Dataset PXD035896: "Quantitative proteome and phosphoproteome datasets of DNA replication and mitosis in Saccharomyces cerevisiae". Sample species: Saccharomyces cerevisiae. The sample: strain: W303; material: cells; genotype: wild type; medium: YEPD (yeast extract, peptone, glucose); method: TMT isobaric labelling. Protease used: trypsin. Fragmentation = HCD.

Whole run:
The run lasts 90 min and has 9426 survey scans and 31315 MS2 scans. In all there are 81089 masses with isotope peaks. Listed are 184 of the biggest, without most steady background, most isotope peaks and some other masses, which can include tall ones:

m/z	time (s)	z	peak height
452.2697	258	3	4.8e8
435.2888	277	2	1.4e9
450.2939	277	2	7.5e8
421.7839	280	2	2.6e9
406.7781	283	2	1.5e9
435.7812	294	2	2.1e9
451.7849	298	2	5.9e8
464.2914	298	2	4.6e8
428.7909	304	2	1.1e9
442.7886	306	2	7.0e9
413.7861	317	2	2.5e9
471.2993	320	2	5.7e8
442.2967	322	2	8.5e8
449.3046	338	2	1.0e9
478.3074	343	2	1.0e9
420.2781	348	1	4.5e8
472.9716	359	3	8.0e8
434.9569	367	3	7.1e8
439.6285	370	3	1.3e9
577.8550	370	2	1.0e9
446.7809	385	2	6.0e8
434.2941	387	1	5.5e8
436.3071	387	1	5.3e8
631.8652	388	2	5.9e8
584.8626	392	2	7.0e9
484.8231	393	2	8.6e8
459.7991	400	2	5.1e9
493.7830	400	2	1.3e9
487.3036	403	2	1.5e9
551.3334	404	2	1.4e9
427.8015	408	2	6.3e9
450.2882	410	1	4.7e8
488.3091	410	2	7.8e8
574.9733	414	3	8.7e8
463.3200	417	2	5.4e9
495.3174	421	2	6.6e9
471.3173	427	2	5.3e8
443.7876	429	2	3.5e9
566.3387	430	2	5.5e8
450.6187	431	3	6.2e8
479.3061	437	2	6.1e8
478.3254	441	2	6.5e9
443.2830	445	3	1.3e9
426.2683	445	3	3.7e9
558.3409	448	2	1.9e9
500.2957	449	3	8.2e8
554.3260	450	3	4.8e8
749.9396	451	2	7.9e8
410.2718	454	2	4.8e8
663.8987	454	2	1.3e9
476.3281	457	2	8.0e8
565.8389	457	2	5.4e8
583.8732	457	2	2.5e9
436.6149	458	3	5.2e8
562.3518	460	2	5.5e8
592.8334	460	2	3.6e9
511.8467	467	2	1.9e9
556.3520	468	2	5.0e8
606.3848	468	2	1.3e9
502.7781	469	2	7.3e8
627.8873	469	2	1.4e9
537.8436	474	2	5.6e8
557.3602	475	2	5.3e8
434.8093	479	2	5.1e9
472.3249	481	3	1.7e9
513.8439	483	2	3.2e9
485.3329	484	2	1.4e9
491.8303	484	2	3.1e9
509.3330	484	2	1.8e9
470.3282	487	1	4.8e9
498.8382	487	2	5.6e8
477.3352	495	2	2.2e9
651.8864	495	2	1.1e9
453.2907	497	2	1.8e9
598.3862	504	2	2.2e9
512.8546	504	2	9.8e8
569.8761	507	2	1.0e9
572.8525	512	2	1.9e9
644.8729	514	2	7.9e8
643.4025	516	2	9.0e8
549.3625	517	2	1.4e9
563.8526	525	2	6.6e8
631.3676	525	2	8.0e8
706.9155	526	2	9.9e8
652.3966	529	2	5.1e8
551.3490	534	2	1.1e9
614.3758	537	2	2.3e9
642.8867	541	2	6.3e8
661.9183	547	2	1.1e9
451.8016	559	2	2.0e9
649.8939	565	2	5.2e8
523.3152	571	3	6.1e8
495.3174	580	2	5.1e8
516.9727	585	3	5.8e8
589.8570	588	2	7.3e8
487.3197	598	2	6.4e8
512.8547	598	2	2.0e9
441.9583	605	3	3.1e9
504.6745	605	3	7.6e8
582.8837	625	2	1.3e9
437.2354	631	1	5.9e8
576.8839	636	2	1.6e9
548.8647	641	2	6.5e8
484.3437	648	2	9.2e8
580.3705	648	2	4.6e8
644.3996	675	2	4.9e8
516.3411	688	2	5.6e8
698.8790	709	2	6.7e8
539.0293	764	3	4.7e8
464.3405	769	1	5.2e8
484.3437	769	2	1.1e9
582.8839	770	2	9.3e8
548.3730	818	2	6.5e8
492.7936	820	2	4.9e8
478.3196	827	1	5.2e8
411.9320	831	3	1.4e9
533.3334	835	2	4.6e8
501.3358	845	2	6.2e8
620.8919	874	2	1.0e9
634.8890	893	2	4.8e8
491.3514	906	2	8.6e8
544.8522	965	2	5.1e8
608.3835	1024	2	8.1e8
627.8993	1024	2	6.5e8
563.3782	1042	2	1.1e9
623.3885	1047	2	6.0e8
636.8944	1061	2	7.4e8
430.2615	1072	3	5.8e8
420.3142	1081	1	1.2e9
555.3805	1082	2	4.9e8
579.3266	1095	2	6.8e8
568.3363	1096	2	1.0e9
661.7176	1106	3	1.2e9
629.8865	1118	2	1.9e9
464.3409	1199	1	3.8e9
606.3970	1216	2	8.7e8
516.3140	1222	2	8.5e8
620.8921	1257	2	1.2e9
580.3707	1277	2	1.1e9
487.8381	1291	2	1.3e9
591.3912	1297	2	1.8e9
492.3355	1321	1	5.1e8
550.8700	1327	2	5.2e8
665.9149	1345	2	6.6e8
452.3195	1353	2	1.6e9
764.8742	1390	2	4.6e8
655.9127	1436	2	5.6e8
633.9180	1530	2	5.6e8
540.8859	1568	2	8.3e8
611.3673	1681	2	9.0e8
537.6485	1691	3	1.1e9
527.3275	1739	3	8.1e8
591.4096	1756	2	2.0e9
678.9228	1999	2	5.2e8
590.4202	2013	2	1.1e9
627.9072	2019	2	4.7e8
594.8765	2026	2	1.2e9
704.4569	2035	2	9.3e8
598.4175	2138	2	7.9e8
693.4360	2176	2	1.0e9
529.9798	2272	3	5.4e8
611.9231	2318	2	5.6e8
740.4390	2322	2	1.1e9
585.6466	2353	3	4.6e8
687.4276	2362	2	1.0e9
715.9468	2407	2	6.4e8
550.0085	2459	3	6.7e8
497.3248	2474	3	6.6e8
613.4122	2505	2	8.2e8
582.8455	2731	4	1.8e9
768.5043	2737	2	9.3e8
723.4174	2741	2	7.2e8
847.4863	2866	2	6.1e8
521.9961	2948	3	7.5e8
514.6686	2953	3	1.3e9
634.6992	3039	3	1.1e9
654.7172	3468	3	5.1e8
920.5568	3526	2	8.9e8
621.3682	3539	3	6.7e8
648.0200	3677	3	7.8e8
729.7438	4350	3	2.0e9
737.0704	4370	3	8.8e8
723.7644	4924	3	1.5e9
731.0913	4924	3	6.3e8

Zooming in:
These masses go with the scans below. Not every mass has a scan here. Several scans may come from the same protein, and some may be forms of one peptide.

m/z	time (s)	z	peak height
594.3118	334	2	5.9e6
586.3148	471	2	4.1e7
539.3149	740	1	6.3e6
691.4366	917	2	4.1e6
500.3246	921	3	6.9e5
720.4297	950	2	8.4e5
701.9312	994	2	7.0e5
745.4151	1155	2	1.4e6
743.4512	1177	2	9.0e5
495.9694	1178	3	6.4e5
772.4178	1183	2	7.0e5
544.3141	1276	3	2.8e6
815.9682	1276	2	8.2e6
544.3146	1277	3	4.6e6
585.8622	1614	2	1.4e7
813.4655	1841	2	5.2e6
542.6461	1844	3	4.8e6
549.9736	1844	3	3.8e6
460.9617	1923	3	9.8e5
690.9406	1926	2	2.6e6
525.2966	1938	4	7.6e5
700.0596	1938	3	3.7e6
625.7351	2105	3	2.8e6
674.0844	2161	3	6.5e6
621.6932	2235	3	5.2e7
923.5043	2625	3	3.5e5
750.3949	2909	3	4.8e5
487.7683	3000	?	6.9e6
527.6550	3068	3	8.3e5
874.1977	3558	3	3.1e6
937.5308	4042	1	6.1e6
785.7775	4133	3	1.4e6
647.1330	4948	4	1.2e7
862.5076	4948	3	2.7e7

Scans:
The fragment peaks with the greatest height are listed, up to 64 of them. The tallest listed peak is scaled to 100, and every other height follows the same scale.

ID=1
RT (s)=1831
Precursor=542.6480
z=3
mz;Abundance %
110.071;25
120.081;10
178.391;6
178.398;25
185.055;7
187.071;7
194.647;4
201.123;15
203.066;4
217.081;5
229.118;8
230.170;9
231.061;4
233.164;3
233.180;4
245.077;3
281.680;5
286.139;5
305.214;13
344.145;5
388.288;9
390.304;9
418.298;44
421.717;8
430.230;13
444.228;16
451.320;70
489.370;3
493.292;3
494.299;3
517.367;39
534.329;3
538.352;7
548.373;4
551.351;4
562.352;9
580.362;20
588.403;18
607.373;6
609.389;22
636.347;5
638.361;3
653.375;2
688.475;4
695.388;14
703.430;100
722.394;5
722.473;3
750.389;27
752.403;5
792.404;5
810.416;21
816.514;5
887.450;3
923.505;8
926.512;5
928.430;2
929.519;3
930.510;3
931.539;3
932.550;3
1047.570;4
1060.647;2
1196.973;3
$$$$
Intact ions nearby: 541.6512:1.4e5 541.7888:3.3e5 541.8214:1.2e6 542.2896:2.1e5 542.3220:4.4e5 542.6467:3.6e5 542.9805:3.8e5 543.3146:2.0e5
First choice: (+304.21)-LVADIDDEK(+304.21) (high)
Protein: Large ribosomal subunit protein uL24m (MRPL40, P36534)
Peak annotations: 187.071 -> int AD | 201.123 -> int DI-CO | 203.066 -> int DD-CO | 217.081 -> int DE-CO | 229.118 -> int DI | 231.061 -> int DD | 245.077 -> int DE | 281.680 -> y_2-H2O(2+) | 286.139 -> int VAD | 305.214 -> tag ion | 344.145 -> int DID | 390.304 -> a_1 | 418.298 -> b_1 | 451.320 -> y_1 | 489.370 -> a_2 | 517.367 -> b_2 | 562.352 -> y_2-H2O | 580.362 -> y_2 | 588.403 -> b_3 | 695.388 -> y_3 | 703.430 -> b_4 | 792.404 -> y_4-H2O | 810.416 -> y_4 | 816.514 -> b_5 | 923.505 -> y_5 | 931.539 -> b_6 | 932.550 -> b_6 13C

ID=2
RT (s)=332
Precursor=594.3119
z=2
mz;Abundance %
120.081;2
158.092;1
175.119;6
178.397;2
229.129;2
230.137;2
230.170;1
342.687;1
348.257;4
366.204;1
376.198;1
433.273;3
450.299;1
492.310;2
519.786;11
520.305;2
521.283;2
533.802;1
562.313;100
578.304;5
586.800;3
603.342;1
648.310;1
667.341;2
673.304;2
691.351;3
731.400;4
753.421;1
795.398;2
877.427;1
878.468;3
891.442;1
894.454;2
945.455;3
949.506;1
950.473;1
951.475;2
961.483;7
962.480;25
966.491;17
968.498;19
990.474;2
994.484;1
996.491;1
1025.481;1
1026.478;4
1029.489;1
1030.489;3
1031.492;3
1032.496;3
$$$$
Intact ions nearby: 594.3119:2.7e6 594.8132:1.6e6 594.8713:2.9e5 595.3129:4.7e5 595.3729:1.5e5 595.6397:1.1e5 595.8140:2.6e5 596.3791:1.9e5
First choice: (+304.21)-QSM(+15.99)QFAR (fairly high)
Protein: Ubiquitin domain-containing protein DSK2 (DSK2, P48510)
Peak annotations: 120.081 -> F immonium | 158.092 -> y_1-NH3 | 175.119 -> y_1 | 229.129 -> y_2-NH3 | 376.198 -> y_3-NH3 | 433.273 -> b_1 | 492.310 -> a_2 | 520.305 -> b_2 | 521.283 -> y_4 | 562.313 -> precursor-CH4SO(2+) | 603.342 -> b_3-CH4SO | 667.341 -> b_3 | 691.351 -> y_6-CH4SO | 731.400 -> b_4-CH4SO | 795.398 -> b_4 | 878.468 -> b_5-CH4SO | 949.506 -> b_6-CH4SO

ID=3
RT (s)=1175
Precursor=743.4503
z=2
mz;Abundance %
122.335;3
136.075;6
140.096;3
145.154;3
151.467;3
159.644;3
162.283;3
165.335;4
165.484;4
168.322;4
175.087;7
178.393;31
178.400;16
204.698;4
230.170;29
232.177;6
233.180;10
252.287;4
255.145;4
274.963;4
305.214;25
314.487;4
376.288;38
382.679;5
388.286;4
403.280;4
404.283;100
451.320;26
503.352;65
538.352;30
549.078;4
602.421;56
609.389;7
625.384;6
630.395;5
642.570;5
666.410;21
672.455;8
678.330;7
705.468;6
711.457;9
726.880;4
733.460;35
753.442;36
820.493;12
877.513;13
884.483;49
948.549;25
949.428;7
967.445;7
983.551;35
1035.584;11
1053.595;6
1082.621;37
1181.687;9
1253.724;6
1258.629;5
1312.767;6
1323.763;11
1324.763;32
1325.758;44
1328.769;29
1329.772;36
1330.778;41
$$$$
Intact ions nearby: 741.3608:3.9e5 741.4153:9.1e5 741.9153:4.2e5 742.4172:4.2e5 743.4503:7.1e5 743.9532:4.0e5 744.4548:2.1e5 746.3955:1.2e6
First choice: (+304.21)-VVVMSGASK(+304.21) (high)
Protein: Large ribosomal subunit protein uL24m (MRPL40, P36534)
Peak annotations: 305.214 -> tag ion | 376.288 -> a_1 | 404.283 -> b_1 | 451.320 -> y_1 | 503.352 -> b_2 | 538.352 -> y_2 | 602.421 -> b_3 | 609.389 -> y_3 | 666.410 -> y_4 | 705.468 -> a_4 | 733.460 -> b_4 | 753.442 -> y_5 | 820.493 -> b_5 | 877.513 -> b_6 | 884.483 -> y_6 | 948.549 -> b_7 | 983.551 -> y_7 | 1035.584 -> b_8 | 1082.621 -> y_8

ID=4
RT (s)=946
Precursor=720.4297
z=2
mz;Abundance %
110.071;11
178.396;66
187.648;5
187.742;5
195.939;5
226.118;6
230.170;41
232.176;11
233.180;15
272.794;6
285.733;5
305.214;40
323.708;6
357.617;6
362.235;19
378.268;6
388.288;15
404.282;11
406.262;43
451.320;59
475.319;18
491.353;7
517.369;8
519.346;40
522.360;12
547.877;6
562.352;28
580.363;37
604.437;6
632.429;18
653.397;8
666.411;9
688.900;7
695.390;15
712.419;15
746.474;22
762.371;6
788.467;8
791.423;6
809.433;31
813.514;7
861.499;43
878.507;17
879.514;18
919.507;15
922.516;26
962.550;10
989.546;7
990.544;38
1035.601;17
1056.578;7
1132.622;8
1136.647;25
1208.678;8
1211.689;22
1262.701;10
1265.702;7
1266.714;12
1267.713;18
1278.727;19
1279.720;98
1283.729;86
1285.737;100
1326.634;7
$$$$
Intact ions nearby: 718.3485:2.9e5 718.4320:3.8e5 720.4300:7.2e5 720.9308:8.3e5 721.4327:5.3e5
First choice: (+304.21)-GLSPQMAK(+304.21) (high)
Protein: Succinate--CoA ligase [ADP-forming] subunit beta, mitochondrial (LSC2, P53312)
Peak annotations: 305.214 -> tag ion | 362.235 -> b_1 | 451.320 -> y_1 | 475.319 -> b_2 | 522.360 -> y_2 | 562.352 -> b_3 | 653.397 -> y_3 | 878.507 -> y_5 | 879.514 -> y_5 13C | 989.546 -> b_7

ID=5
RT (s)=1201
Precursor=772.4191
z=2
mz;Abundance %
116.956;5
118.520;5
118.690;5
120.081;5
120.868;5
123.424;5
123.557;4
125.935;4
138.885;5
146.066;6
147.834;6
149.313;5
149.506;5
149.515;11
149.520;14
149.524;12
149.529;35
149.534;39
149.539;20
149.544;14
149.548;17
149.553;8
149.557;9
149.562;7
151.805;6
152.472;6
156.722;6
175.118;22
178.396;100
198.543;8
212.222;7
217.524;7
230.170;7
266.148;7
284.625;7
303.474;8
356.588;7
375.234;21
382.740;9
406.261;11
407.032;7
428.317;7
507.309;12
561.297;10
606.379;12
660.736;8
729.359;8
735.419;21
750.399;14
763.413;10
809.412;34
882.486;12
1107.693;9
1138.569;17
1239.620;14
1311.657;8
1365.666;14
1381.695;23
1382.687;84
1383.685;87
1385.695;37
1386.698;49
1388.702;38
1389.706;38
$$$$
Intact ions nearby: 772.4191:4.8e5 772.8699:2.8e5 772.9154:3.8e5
First choice: (+304.21)-TTVEFTGESLR (high)
Protein: V-type proton ATPase subunit B (VMA2, P16140)
Peak annotations: 120.081 -> F immonium | 175.118 -> y_1 | 375.234 -> y_3 | 406.261 -> b_1 | 507.309 -> b_2 | 561.297 -> y_5 | 606.379 -> b_3 | 735.419 -> b_4 | 763.413 -> precursor-H2O(2+) | 809.412 -> y_7 | 882.486 -> b_5 | 1138.569 -> y_10

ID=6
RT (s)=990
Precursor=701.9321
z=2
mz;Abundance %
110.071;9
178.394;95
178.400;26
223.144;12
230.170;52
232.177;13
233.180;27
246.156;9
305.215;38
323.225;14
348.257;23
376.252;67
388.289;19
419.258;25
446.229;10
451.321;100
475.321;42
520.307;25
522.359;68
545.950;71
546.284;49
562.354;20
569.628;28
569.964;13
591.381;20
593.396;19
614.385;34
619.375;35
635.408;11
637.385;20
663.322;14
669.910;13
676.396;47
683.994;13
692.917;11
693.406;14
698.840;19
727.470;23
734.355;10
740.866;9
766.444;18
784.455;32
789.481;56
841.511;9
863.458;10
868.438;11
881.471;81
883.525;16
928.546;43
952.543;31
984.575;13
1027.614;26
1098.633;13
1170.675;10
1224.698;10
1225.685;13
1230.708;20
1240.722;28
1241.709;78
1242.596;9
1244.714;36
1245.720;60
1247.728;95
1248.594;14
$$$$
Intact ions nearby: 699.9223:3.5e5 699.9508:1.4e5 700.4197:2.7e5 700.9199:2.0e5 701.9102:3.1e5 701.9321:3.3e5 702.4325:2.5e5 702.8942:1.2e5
First choice: (+304.21)-AVSNLYK(+304.21) (fairly high)
Protein: Succinate--CoA ligase [ADP-forming] subunit beta, mitochondrial (LSC2, P53312)
Peak annotations: 305.215 -> tag ion | 348.257 -> a_1 | 376.252 -> b_1 | 451.321 -> y_1 | 475.321 -> b_2 | 562.354 -> b_3 | 614.385 -> y_2 | 676.396 -> b_4 | 727.470 -> y_3 | 789.481 -> b_5 | 841.511 -> y_4 | 928.546 -> y_5 | 952.543 -> b_6 | 1027.614 -> y_6

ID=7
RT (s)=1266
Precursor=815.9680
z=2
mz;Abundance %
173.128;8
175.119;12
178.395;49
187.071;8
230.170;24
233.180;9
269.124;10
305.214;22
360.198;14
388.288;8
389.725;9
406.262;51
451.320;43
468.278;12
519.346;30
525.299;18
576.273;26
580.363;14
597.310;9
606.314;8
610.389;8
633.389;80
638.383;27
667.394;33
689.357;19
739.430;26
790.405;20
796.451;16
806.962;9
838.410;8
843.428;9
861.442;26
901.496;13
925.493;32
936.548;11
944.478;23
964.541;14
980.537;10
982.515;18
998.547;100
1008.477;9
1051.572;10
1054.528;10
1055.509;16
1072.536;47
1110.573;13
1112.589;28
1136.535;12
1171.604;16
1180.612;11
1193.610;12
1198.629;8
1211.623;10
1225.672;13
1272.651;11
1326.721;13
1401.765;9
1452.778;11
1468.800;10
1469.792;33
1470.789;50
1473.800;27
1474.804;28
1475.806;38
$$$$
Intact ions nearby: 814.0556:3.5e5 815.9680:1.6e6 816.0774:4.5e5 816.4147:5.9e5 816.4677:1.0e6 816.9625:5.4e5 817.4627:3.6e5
First choice: (+304.21)-TLNPSFSEK(+304.21) (high)
Protein: Mitochondrial import receptor subunit TOM40 (TOM40, P23644)
Peak annotations: 305.214 -> tag ion | 406.262 -> b_1 | 451.320 -> y_1 | 519.346 -> b_2 | 580.363 -> y_2 | 633.389 -> b_3 | 667.394 -> y_3 | 796.451 -> y_4-H2O | 806.962 -> precursor-H2O(2+) | 901.496 -> y_5 | 936.548 -> a_6 | 964.541 -> b_6 | 980.537 -> y_6-H2O | 998.547 -> y_6 | 1051.572 -> b_7 | 1112.589 -> y_7 | 1180.612 -> b_8 | 1225.672 -> y_8
Probable co-eluting peptide: (+304.21)-YGLTGEGQTVQM(+15.99)ATLSEGQR (3+), giving 175.119 -> y_1 | 360.198 -> y_3 | 525.299 -> b_2 | 576.273 -> y_5 | 638.383 -> b_3 | 689.357 -> y_6 | 739.430 -> b_4 | 790.405 -> y_7 | 861.442 -> y_8 | 925.493 -> b_6 | 982.515 -> b_7 | 1008.477 -> y_9 | 1110.573 -> b_8 | 1136.535 -> y_10 | 1211.623 -> b_9

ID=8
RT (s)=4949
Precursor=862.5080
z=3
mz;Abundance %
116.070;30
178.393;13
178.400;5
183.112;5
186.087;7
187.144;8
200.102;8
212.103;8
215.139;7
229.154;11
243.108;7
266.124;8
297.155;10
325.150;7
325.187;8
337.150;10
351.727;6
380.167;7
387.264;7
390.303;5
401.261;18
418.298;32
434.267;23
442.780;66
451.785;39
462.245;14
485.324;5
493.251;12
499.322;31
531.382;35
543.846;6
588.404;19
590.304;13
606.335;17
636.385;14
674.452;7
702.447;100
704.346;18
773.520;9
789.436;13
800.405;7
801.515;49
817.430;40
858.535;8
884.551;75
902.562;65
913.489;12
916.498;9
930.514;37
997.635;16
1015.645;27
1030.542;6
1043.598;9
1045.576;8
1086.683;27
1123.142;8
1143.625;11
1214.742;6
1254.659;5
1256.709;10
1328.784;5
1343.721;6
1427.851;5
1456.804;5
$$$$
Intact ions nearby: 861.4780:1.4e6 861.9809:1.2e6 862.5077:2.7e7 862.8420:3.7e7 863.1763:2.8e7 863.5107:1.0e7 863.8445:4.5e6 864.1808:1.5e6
First choice: (+304.21)-LLGNVTIAQGGVLPNIHQNLLP (high)
Protein: Histone H2A.1 (HTA1, P04911) (or a close relative)
Peak annotations: 116.070 -> y_1 | 186.087 -> int QG | 187.144 -> int TI-CO | 200.102 -> int AQ | 212.103 -> int PN | 215.139 -> int TI | 229.154 -> y_2 | 243.108 -> int QN | 266.124 -> int HQ | 325.187 -> int LPN | 380.167 -> int HQN | 390.303 -> a_1 | 418.298 -> b_1 | 462.245 -> int PNIH | 493.251 -> int NIHQ | 531.382 -> b_2 | 588.404 -> b_3 | 590.304 -> int PNIHQ | 674.452 -> a_4 | 702.447 -> b_4 | 704.346 -> int PNIHQN | 773.520 -> a_5 | 801.515 -> b_5 | 884.551 -> b_6-H2O | 902.562 -> b_6 | 997.635 -> b_7-H2O | 1015.645 -> b_7 | 1045.576 -> y_9 | 1086.683 -> b_8 | 1214.742 -> b_9 | 1328.784 -> b_11 | 1427.851 -> b_12

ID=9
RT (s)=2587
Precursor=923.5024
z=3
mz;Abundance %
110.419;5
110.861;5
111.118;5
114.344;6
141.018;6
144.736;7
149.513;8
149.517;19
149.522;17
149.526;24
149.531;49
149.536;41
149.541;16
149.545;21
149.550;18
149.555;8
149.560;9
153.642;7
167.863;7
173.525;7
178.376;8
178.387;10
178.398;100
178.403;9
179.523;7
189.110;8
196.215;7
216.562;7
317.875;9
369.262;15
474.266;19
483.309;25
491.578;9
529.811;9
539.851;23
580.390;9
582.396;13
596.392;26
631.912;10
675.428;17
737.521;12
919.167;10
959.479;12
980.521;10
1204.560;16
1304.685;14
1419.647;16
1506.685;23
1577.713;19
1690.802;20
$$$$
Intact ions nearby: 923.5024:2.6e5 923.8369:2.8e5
First choice: (+304.21)-K(+304.21)PMIIASSQGGMNIEEVAER (fairly high)
Protein: Succinate--CoA ligase [ADP-forming] subunit beta, mitochondrial (LSC2, P53312)
Peak annotations: 369.262 -> b_1(2+) | 474.266 -> y_4 | 483.309 -> b_3(2+) | 539.851 -> b_4(2+) | 596.392 -> b_5(2+) | 631.912 -> b_6(2+) | 675.428 -> b_7(2+) | 737.521 -> b_1 | 959.479 -> y_8 | 1204.560 -> y_11 | 1419.647 -> y_13 | 1506.685 -> y_14 | 1577.713 -> y_15 | 1690.802 -> y_16

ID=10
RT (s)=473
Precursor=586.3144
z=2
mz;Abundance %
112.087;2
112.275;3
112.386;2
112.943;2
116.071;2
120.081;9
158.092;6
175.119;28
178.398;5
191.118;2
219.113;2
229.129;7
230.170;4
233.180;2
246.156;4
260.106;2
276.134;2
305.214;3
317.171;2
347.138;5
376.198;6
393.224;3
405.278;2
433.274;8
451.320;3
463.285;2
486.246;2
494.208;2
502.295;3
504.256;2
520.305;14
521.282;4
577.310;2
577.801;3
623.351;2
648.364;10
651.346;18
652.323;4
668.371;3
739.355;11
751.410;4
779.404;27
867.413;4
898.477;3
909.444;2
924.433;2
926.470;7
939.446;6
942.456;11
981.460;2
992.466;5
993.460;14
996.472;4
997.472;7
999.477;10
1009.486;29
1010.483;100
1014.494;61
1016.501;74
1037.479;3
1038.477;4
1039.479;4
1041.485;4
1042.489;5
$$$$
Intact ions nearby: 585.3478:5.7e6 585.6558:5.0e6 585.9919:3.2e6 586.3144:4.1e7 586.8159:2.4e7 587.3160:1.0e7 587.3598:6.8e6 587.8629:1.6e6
Compared with scan 2, this peptide measures about 16.00 Da lighter. The peaks in common include scan 2's b_1, b_2, y_1 and y_4. Shifted by that mass: scan 2's b_3 to 651.346, b_4 to 779.404.
First choice: (+304.21)-QSMQFAR (high)
Protein: Ubiquitin domain-containing protein DSK2 (DSK2, P48510)
Peak annotations: 112.087 -> R-NH3 immonium | 120.081 -> F immonium | 158.092 -> y_1-NH3 | 175.119 -> y_1 | 229.129 -> y_2-NH3 | 246.156 -> y_2 | 305.214 -> tag ion | 347.138 -> int SMQ | 376.198 -> y_3-NH3 | 393.224 -> y_3 | 405.278 -> a_1 | 433.274 -> b_1 | 494.208 -> int SMQF | 502.295 -> b_2-H2O | 504.256 -> y_4-NH3 | 520.305 -> b_2 | 521.282 -> y_4 | 577.310 -> precursor-H2O(2+) | 577.801 -> precursor-NH3(2+) | 623.351 -> a_3 | 651.346 -> b_3 | 652.323 -> y_5 | 739.355 -> y_6 | 751.410 -> a_4 | 779.404 -> b_4 | 898.477 -> a_5 | 909.444 -> b_5-NH3 | 926.470 -> b_5

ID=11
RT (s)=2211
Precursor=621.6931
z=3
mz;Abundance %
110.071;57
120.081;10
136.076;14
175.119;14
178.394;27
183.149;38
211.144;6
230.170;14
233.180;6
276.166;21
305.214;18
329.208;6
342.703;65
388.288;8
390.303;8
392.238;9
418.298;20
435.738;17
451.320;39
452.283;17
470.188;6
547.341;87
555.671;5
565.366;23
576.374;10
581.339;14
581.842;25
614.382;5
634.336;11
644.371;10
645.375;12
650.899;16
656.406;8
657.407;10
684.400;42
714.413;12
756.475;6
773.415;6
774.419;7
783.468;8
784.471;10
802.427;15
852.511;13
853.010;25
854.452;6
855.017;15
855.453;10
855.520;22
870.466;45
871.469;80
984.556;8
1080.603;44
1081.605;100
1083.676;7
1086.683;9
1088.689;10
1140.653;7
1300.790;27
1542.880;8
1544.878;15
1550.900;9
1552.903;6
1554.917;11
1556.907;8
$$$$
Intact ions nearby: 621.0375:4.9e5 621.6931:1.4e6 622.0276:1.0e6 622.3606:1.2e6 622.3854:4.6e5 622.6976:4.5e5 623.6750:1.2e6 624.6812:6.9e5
First choice: (+304.21)-IEHVPLPENEIIR (high)
Protein: Large ribosomal subunit protein mL61 (MRP49, P32388)
Peak annotations: 110.071 -> H immonium | 175.119 -> y_1 | 305.214 -> tag ion | 342.703 -> b_3(2+) | 390.303 -> a_1 | 392.238 -> b_4(2+) | 418.298 -> b_1 | 435.738 -> y_7(2+) | 470.188 -> int PENE | 547.341 -> b_2 | 581.339 -> y_10-H2O(2+) | 644.371 -> y_5 | 656.406 -> a_3 | 684.400 -> b_3 | 773.415 -> y_6 | 783.468 -> b_4 | 870.466 -> y_7 | 1080.603 -> y_9

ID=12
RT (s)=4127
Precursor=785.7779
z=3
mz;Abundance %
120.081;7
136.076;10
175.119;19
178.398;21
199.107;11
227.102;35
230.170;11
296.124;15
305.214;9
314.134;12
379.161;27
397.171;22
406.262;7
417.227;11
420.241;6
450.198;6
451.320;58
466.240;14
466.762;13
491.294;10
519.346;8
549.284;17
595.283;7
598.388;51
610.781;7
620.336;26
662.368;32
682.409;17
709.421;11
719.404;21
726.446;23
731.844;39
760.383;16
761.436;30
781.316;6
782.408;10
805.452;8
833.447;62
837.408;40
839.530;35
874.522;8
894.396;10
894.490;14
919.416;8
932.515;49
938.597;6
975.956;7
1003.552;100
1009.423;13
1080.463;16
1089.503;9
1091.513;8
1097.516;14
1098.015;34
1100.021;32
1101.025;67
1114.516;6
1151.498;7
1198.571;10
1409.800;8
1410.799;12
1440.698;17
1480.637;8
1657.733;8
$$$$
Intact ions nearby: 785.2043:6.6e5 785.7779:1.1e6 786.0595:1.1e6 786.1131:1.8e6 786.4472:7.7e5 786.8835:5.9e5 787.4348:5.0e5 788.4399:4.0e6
First choice: (+304.21)-WEVNVAPESTVLQFK(+304.21) (high)
Protein: Ubiquitin domain-containing protein DSK2 (DSK2, P48510)
Peak annotations: 120.081 -> F immonium | 296.124 -> int PES-H2O | 305.214 -> tag ion | 314.134 -> int PES | 451.320 -> y_1 | 491.294 -> b_1 | 598.388 -> y_2 | 620.336 -> b_2 | 709.421 -> y_3-NH3 | 719.404 -> b_3 | 726.446 -> y_3 | 805.452 -> a_4 | 833.447 -> b_4 | 839.530 -> y_4 | 932.515 -> b_5 | 938.597 -> y_5 | 1003.552 -> b_6

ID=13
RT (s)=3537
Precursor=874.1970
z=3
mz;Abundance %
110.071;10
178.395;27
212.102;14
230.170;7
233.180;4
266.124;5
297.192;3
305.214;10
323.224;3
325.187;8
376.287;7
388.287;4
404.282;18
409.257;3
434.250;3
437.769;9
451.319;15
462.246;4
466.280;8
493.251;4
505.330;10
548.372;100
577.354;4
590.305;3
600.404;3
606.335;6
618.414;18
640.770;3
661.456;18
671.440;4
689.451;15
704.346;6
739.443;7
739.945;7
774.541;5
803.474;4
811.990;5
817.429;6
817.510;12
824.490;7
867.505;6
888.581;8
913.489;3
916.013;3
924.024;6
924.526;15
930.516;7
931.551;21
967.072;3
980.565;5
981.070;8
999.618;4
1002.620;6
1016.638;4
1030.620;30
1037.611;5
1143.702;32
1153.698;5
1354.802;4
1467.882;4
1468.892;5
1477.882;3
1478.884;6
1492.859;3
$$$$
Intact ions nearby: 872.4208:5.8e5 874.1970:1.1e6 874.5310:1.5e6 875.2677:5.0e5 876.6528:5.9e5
First choice: (+304.21)-VTIAQGGVLPNIHQNLLPK(+304.21) (high)
Protein: Histone H2A.1 (HTA1, P04911) (or a close relative)
Peak annotations: 110.071 -> H immonium | 212.102 -> int PN | 266.124 -> int HQ | 305.214 -> tag ion | 325.187 -> int LPN | 376.287 -> a_1 | 404.282 -> b_1 | 451.319 -> y_1 | 462.246 -> int PNIH | 493.251 -> int NIHQ | 505.330 -> b_2 | 548.372 -> y_2 | 577.354 -> y_7(2+) | 590.305 -> int PNIHQ | 600.404 -> b_3-H2O | 618.414 -> b_3 | 661.456 -> y_3 | 671.440 -> b_4-H2O | 689.451 -> b_4 | 704.346 -> int PNIHQN | 739.443 -> y_10(2+) | 739.945 -> y_10(2+) 13C | 774.541 -> y_4 | 817.510 -> b_5 | 888.581 -> y_5 | 924.024 -> b_15(2+) | 931.551 -> b_7 | 980.565 -> b_16(2+) | 981.070 -> b_16(2+) 13C | 999.618 -> y_6-NH3 | 1002.620 -> a_8 | 1016.638 -> y_6 | 1030.620 -> b_8 | 1143.702 -> b_9 | 1153.698 -> y_7 | 1354.802 -> b_11 | 1467.882 -> b_12 | 1468.892 -> b_12 13C | 1477.882 -> y_10

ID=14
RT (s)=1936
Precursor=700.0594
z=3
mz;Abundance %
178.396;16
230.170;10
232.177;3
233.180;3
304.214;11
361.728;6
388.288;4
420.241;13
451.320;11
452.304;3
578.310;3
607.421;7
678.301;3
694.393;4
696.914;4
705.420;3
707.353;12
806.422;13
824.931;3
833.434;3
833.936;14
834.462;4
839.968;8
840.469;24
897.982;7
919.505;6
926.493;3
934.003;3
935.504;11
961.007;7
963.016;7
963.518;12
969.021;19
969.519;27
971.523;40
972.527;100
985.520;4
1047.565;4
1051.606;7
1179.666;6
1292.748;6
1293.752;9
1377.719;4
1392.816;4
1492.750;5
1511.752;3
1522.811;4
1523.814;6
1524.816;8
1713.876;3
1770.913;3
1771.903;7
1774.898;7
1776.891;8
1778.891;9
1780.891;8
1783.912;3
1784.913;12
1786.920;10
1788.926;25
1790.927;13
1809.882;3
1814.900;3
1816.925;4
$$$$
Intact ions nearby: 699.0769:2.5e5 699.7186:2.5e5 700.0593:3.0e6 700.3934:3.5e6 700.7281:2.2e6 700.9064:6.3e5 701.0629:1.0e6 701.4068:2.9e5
First choice: (+304.21)-DGTEVLQSIEDRK(+304.21) (high)
Protein: Succinate dehydrogenase [ubiquinone] iron-sulfur subunit, mitochondrial (SDH2, P21801)
Peak annotations: 304.214 -> y_2(2+) | 361.728 -> y_3(2+) | 420.241 -> b_1 | 451.320 -> y_1 | 578.310 -> b_3 | 607.421 -> y_2 | 705.420 -> y_3-NH3 | 707.353 -> b_4 | 806.422 -> b_5 | 834.462 -> y_4-NH3 | 839.968 -> y_12(2+) | 919.505 -> b_6 | 1047.565 -> b_7 | 1051.606 -> y_6 | 1179.666 -> y_7 | 1292.748 -> y_8

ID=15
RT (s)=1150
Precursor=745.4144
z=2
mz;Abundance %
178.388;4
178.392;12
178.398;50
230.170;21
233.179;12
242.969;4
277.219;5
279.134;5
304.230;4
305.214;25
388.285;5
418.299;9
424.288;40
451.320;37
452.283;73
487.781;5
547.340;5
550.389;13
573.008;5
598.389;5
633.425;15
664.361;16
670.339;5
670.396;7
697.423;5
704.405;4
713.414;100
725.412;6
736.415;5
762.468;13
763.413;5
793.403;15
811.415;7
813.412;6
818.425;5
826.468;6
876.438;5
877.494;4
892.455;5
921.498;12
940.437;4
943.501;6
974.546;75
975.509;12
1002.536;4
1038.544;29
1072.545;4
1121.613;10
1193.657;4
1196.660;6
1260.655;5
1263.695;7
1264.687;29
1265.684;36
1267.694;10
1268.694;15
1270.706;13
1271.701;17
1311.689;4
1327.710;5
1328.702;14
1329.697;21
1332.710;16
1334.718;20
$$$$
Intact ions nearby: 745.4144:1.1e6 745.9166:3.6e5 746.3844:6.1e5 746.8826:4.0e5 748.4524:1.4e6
First choice: (+304.21)-FPDEM(+15.99)VK(+304.21) (high)
Protein: ADP-ribose pyrophosphatase (YSA1, Q01976)
Peak annotations: 305.214 -> tag ion | 424.288 -> a_1 | 451.320 -> y_1 | 452.283 -> b_1 | 550.389 -> y_2 | 633.425 -> y_3-CH4SO | 664.361 -> b_3 | 697.423 -> y_3 | 713.414 -> precursor-CH4SO(2+) | 736.415 -> precursor-H2O(2+) | 762.468 -> y_4-CH4SO | 793.403 -> b_4 | 826.468 -> y_4 | 876.438 -> b_5-CH4SO | 877.494 -> y_5-CH4SO | 940.437 -> b_5 | 974.546 -> y_6-CH4SO | 975.509 -> b_6-CH4SO | 1038.544 -> y_6

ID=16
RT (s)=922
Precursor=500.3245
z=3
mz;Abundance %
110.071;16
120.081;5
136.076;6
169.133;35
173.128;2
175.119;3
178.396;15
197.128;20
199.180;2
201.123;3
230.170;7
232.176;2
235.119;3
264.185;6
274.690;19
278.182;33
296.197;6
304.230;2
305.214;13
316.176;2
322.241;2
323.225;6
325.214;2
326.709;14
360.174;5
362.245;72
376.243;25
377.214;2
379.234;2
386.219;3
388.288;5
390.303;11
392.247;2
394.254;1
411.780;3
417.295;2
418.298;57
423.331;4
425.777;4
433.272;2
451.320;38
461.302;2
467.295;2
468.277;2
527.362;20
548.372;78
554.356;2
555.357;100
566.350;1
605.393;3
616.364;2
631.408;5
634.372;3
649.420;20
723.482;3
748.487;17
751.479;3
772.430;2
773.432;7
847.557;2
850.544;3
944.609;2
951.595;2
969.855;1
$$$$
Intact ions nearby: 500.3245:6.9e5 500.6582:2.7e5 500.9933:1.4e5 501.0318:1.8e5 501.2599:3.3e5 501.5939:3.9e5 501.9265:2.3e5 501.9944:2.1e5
First choice: (+304.21)-LHPVVTPK(+304.21) (high)
Protein: ATP synthase subunit e, mitochondrial (TIM11, P81449)
Peak annotations: 110.071 -> H immonium | 169.133 -> int PV-CO | 173.128 -> int VT-CO | 197.128 -> int PV | 201.123 -> int VT | 235.119 -> int HP | 274.690 -> y_2(2+) | 278.182 -> b_2(2+) | 296.197 -> int PVV | 305.214 -> tag ion | 325.214 -> y_3(2+) | 326.709 -> b_3(2+) | 376.243 -> b_4(2+) | 390.303 -> a_1 | 418.298 -> b_1 | 425.777 -> b_5(2+) | 451.320 -> y_1 | 467.295 -> b_6-H2O(2+) | 527.362 -> a_2 | 548.372 -> y_2 | 555.357 -> b_2 | 631.408 -> y_3-H2O | 649.420 -> y_3 | 723.482 -> a_4 | 748.487 -> y_4 | 751.479 -> b_4 | 847.557 -> y_5 | 850.544 -> b_5 | 944.609 -> y_6 | 951.595 -> b_6

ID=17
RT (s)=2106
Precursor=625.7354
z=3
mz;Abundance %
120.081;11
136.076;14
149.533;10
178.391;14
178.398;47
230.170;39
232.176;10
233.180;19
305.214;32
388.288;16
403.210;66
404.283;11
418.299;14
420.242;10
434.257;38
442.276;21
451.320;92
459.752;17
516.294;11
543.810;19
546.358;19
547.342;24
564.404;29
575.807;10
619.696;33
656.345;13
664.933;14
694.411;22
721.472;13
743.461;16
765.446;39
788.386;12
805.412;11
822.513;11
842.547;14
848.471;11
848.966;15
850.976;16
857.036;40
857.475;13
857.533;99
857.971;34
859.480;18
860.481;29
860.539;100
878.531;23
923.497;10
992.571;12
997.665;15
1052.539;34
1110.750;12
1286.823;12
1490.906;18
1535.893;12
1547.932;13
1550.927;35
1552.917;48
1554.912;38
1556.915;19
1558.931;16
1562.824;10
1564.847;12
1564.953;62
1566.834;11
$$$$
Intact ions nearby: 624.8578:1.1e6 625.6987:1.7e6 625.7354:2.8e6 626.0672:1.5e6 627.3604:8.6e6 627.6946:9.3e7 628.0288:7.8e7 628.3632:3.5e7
First choice: (+304.21)-ELFAINK(+304.21)K(+304.21) (high)
Protein: V-type proton ATPase subunit B (VMA2, P16140)
Peak annotations: 120.081 -> F immonium | 305.214 -> tag ion | 434.257 -> b_1 | 451.320 -> y_1 | 547.342 -> b_2 | 664.933 -> y_6(2+) | 694.411 -> b_3 | 721.472 -> y_7(2+) | 765.446 -> b_4 | 878.531 -> b_5 | 992.571 -> b_6 | 997.665 -> y_3 | 1110.750 -> y_4

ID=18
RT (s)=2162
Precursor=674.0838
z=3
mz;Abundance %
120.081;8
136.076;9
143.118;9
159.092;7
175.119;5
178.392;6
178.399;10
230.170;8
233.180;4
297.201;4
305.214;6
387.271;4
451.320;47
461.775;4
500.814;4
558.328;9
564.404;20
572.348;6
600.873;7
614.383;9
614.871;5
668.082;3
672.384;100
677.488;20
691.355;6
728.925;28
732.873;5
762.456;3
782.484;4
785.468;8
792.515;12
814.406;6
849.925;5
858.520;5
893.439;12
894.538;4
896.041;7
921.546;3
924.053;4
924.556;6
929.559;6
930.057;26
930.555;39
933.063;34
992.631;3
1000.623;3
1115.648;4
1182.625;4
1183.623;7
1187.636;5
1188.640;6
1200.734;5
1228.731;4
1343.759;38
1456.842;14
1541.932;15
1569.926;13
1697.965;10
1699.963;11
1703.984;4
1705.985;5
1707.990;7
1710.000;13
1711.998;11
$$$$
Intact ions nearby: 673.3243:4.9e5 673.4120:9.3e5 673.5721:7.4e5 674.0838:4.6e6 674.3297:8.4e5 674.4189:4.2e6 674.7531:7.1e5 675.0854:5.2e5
First choice: (+304.21)-QRPITGASLDLIK(+304.21) (high)
Protein: Large ribosomal subunit protein eL24A (RPL24A, P04449) (or a close relative)
Peak annotations: 305.214 -> tag ion | 451.320 -> y_1 | 558.328 -> b_8(2+) | 564.404 -> y_2 | 572.348 -> b_2-NH3 | 614.871 -> b_9(2+) | 668.082 -> precursor-H2O(3+) | 672.384 -> b_10(2+) | 677.488 -> y_3 | 728.925 -> b_11(2+) | 782.484 -> b_4-NH3 | 785.468 -> b_12(2+) | 792.515 -> y_4 | 992.631 -> y_6 | 1115.648 -> b_8 | 1200.734 -> a_9 | 1228.731 -> b_9 | 1343.759 -> b_10 | 1456.842 -> b_11 | 1541.932 -> a_12 | 1569.926 -> b_12

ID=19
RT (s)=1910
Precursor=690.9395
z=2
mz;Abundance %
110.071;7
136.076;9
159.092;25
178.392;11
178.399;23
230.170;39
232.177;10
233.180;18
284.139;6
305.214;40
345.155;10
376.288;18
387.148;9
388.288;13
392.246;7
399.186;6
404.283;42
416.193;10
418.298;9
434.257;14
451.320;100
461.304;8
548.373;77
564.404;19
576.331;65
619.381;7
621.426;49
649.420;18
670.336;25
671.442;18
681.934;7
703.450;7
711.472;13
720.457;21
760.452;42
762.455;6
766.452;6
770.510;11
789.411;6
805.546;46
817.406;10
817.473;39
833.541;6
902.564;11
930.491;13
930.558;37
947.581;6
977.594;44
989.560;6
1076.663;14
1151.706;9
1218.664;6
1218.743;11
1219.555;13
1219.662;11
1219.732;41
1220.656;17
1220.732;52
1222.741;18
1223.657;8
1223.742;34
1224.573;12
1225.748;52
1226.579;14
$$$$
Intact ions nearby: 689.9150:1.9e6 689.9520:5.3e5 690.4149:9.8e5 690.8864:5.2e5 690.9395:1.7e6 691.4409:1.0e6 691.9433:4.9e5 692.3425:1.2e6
First choice: (+304.21)-VGDLAGIK(+304.21) (high)
Protein: Alcohol dehydrogenase 3, mitochondrial (ADH3, P07246)
Peak annotations: 305.214 -> tag ion | 376.288 -> a_1 | 404.283 -> b_1 | 451.320 -> y_1 | 461.304 -> b_2 | 564.404 -> y_2 | 576.331 -> b_3 | 621.426 -> y_3 | 681.934 -> precursor-H2O(2+) | 760.452 -> b_5 | 805.546 -> y_5 | 817.473 -> b_6 | 902.564 -> y_6-H2O | 930.558 -> b_7 | 977.594 -> y_7

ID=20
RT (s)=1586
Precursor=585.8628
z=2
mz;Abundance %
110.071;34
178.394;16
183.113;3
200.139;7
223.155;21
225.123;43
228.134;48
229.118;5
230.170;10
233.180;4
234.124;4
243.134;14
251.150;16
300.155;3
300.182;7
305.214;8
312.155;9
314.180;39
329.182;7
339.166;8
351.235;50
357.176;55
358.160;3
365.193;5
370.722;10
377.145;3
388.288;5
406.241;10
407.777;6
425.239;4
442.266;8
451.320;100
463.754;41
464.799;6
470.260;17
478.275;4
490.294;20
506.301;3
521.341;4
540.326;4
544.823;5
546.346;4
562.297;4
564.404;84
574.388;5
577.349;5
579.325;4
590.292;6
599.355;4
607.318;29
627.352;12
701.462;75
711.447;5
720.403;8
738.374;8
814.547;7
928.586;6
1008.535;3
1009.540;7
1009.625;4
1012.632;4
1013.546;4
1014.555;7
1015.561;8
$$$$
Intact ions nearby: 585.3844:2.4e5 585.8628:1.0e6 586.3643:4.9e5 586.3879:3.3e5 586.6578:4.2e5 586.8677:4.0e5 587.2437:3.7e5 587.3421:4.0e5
First choice: (+42.01)-SLNIHIK(+304.21) (high)
Protein: Ubiquitin domain-containing protein DSK2 (DSK2, P48510)
Peak annotations: 110.071 -> H immonium | 200.139 -> int LN-CO | 223.155 -> int IH-CO | 225.123 -> b_2-H2O | 228.134 -> int LN | 243.134 -> b_2 | 251.150 -> int IH | 305.214 -> tag ion | 329.182 -> a_3 | 339.166 -> b_3-H2O | 357.176 -> b_3 | 365.193 -> int NIH | 407.777 -> y_4(2+) | 442.266 -> a_4 | 451.320 -> y_1 | 464.799 -> y_5(2+) | 470.260 -> b_4 | 478.275 -> int LNIH | 521.341 -> y_6(2+) | 564.404 -> y_2 | 577.349 -> precursor-NH3(2+) | 579.325 -> a_5 | 590.292 -> b_5-NH3 | 607.318 -> b_5 | 701.462 -> y_3 | 720.403 -> b_6 | 814.547 -> y_4 | 928.586 -> y_5

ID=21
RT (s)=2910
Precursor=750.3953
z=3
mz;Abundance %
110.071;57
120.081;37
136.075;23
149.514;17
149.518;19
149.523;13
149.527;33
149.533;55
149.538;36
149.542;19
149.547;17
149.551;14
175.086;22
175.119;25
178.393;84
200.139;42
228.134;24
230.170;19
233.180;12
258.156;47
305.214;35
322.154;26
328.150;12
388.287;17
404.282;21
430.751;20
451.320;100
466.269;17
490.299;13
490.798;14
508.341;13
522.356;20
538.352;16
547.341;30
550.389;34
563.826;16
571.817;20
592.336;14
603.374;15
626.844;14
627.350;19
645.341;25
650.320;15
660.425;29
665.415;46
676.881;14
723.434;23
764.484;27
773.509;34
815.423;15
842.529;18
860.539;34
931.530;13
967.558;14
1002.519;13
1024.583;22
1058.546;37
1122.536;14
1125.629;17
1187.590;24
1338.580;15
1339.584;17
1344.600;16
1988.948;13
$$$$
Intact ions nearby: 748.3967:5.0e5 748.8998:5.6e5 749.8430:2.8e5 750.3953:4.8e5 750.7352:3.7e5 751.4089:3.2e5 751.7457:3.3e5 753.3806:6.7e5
First choice: (+304.21)-LEILSHEGSVVETIDM(+15.99)R with an M+1 precursor (fairly high)
Protein: Large ribosomal subunit protein mL61 (MRP49, P32388)
Peak annotations: 110.071 -> H immonium | 175.119 -> y_1 | 258.156 -> y_2-CH4SO | 305.214 -> tag ion | 322.154 -> y_2 | 490.299 -> b_6-H2O(2+) | 490.798 -> b_6-H2O(2+) 13C | 547.341 -> b_2 | 563.826 -> b_7(2+) | 592.336 -> b_8(2+) | 626.844 -> b_9-H2O(2+) | 627.350 -> b_9-H2O(2+) 13C | 660.425 -> b_3 | 773.509 -> b_4 | 815.423 -> y_7-CH4SO | 842.529 -> b_5-H2O | 860.539 -> b_5 | 1058.546 -> y_10-CH4SO | 1122.536 -> y_10 | 1187.590 -> y_11-CH4SO

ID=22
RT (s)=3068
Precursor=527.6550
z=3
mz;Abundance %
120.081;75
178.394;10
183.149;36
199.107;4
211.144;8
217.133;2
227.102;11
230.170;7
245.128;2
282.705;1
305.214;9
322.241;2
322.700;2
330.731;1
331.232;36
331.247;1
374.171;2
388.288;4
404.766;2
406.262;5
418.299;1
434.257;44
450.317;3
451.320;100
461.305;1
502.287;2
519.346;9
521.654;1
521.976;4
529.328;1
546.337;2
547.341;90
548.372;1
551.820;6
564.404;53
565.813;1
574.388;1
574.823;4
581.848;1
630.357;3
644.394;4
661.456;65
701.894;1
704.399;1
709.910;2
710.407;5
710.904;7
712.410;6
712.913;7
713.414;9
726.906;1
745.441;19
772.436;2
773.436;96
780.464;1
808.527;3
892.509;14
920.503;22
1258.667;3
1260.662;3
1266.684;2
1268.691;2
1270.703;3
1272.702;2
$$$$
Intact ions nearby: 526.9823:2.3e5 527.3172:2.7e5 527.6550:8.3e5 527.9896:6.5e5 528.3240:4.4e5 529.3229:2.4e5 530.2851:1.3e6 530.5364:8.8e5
First choice: (+304.21)-ELPEFPIK(+304.21) (high)
Protein: Uncharacterized protein RSN1 (RSN1, Q03516)
Peak annotations: 120.081 -> F immonium | 183.149 -> int LP-CO | 199.107 -> int PE-CO | 211.144 -> int LP | 217.133 -> int FP-CO | 227.102 -> int PE | 245.128 -> int FP | 282.705 -> y_2(2+) | 305.214 -> tag ion | 331.232 -> y_3(2+) | 374.171 -> int PEF | 404.766 -> y_4(2+) | 406.262 -> a_1 | 434.257 -> b_1 | 451.320 -> y_1 | 519.346 -> a_2 | 521.654 -> precursor-H2O(3+) | 521.976 -> precursor-NH3(3+) | 529.328 -> b_2-H2O | 547.341 -> b_2 | 564.404 -> y_2 | 644.394 -> b_3 | 661.456 -> y_3 | 745.441 -> a_4 | 773.436 -> b_4 | 808.527 -> y_4 | 892.509 -> a_5 | 920.503 -> b_5

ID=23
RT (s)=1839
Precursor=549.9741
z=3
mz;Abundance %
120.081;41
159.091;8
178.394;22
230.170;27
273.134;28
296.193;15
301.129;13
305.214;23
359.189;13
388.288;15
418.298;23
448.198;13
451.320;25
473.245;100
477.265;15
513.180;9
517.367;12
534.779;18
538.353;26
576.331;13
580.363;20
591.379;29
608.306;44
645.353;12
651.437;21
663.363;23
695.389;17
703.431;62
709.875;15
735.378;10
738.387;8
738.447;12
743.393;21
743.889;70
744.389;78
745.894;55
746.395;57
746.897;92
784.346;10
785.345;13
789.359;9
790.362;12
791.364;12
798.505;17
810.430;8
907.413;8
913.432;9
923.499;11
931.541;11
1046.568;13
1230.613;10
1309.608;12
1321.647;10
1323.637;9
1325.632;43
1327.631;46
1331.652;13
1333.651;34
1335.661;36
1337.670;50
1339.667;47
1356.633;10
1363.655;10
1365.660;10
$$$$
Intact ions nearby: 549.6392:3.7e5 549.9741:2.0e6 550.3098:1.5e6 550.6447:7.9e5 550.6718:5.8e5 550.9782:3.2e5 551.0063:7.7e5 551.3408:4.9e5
Against scan 1, the neutral mass is about 21.98 Da heavier. The peaks in common include scan 1's b_1, b_2, b_4, y_1, y_2 and y_3.
First choice: (+304.21)-LVADIDDEK(+304.21) with a sodium ion in place of a proton (+21.982 Da); the site is not settled (fairly high)
Protein: Large ribosomal subunit protein uL24m (MRPL40, P36534)
Peak annotations: 305.214 -> tag ion | 418.298 -> b_1 | 451.320 -> y_1 | 473.245 -> y_5(2+) | 517.367 -> b_2 | 580.363 -> y_2 | 695.389 -> y_3 | 703.431 -> b_4 | 798.505 -> b_5-H2O | 1230.613 -> y_8

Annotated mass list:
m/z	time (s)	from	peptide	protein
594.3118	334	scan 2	(+304.21)-QSM(+15.99)QFAR	DSK2
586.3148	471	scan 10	(+304.21)-QSMQFAR	DSK2
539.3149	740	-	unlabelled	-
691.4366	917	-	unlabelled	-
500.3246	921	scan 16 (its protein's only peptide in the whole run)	(+304.21)-LHPVVTPK(+304.21)	TIM11 (rests on one peptide)
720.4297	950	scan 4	(+304.21)-GLSPQMAK(+304.21)	LSC2
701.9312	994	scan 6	(+304.21)-AVSNLYK(+304.21)	LSC2
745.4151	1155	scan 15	(+304.21)-FPDEM(+15.99)VK(+304.21)	YSA1
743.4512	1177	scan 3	(+304.21)-VVVMSGASK(+304.21)	MRPL40
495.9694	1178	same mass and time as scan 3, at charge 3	(+304.21)-VVVMSGASK(+304.21)	MRPL40
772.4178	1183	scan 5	(+304.21)-TTVEFTGESLR	VMA2
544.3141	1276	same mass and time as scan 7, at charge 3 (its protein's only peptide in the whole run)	(+304.21)-TLNPSFSEK(+304.21)	TOM40 (rests on one peptide)
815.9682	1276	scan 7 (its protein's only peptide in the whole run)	(+304.21)-TLNPSFSEK(+304.21)	TOM40 (rests on one peptide)
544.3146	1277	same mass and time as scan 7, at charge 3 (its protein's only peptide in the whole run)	(+304.21)-TLNPSFSEK(+304.21)	TOM40 (rests on one peptide)
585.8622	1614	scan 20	(+42.01)-SLNIHIK(+304.21)	DSK2
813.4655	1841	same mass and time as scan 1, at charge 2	(+304.21)-LVADIDDEK(+304.21)	MRPL40
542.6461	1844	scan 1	(+304.21)-LVADIDDEK(+304.21)	MRPL40
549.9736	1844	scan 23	(+304.21)-LVADIDDEK(+304.21) + a sodium ion in place of a proton (+21.982 Da) (site open)	MRPL40
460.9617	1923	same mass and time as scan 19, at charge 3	(+304.21)-VGDLAGIK(+304.21)	ADH3
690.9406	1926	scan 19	(+304.21)-VGDLAGIK(+304.21)	ADH3
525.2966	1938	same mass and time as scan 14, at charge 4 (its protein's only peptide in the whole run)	(+304.21)-DGTEVLQSIEDRK(+304.21)	SDH2 (rests on one peptide)
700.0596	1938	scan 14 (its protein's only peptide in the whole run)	(+304.21)-DGTEVLQSIEDRK(+304.21)	SDH2 (rests on one peptide)
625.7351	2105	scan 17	(+304.21)-ELFAINK(+304.21)K(+304.21)	VMA2
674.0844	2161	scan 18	(+304.21)-QRPITGASLDLIK(+304.21)	RPL24A (or a close relative)
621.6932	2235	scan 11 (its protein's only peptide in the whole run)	(+304.21)-IEHVPLPENEIIR	MRP49 (rests on one peptide)
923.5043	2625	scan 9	(+304.21)-K(+304.21)PMIIASSQGGMNIEEVAER	LSC2
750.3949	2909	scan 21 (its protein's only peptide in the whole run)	(+304.21)-LEILSHEGSVVETIDM(+15.99)R with an M+1 precursor	MRP49 (rests on one peptide)
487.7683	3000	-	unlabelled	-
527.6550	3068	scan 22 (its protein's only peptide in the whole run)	(+304.21)-ELPEFPIK(+304.21)	RSN1 (rests on one peptide)
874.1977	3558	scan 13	(+304.21)-VTIAQGGVLPNIHQNLLPK(+304.21)	HTA1 (or a close relative)
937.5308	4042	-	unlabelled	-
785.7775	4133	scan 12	(+304.21)-WEVNVAPESTVLQFK(+304.21)	DSK2
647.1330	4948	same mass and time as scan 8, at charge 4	(+304.21)-LLGNVTIAQGGVLPNIHQNLLP	HTA1 (or a close relative)
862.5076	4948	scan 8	(+304.21)-LLGNVTIAQGGVLPNIHQNLLP	HTA1 (or a close relative)

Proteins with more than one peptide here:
- Scans 1, 3 and 23: 2 peptides of Large ribosomal subunit protein uL24m (MRPL40, P36534). These scans cover residues 69-77 and 133-141 of its 297 residues.
- Scans 2, 10, 12 and 20: 3 peptides of Ubiquitin domain-containing protein DSK2 (DSK2, P48510). These scans cover residues 2-8, 14-28 and 212-218 of its 373 residues.
- Scans 4, 6 and 9: 3 peptides of Succinate--CoA ligase [ADP-forming] subunit beta, mitochondrial (LSC2, P53312). These scans cover residues 157-176, 191-198 and 217-223 of its 427 residues.
- Scans 5 and 17: 2 peptides of V-type proton ATPase subunit B (VMA2, P16140). These scans cover residues 7-14 and 91-101 of its 517 residues.
- Scans 8 and 13: 2 peptides of Histone H2A.1 (HTA1, P04911). These scans cover residues 98-120 of its 132 residues. Each could also come from a close relative.
- Scans 11 and 21: 2 peptides of Large ribosomal subunit protein mL61 (MRP49, P32388). These scans cover residues 86-102 and 117-129 of its 137 residues.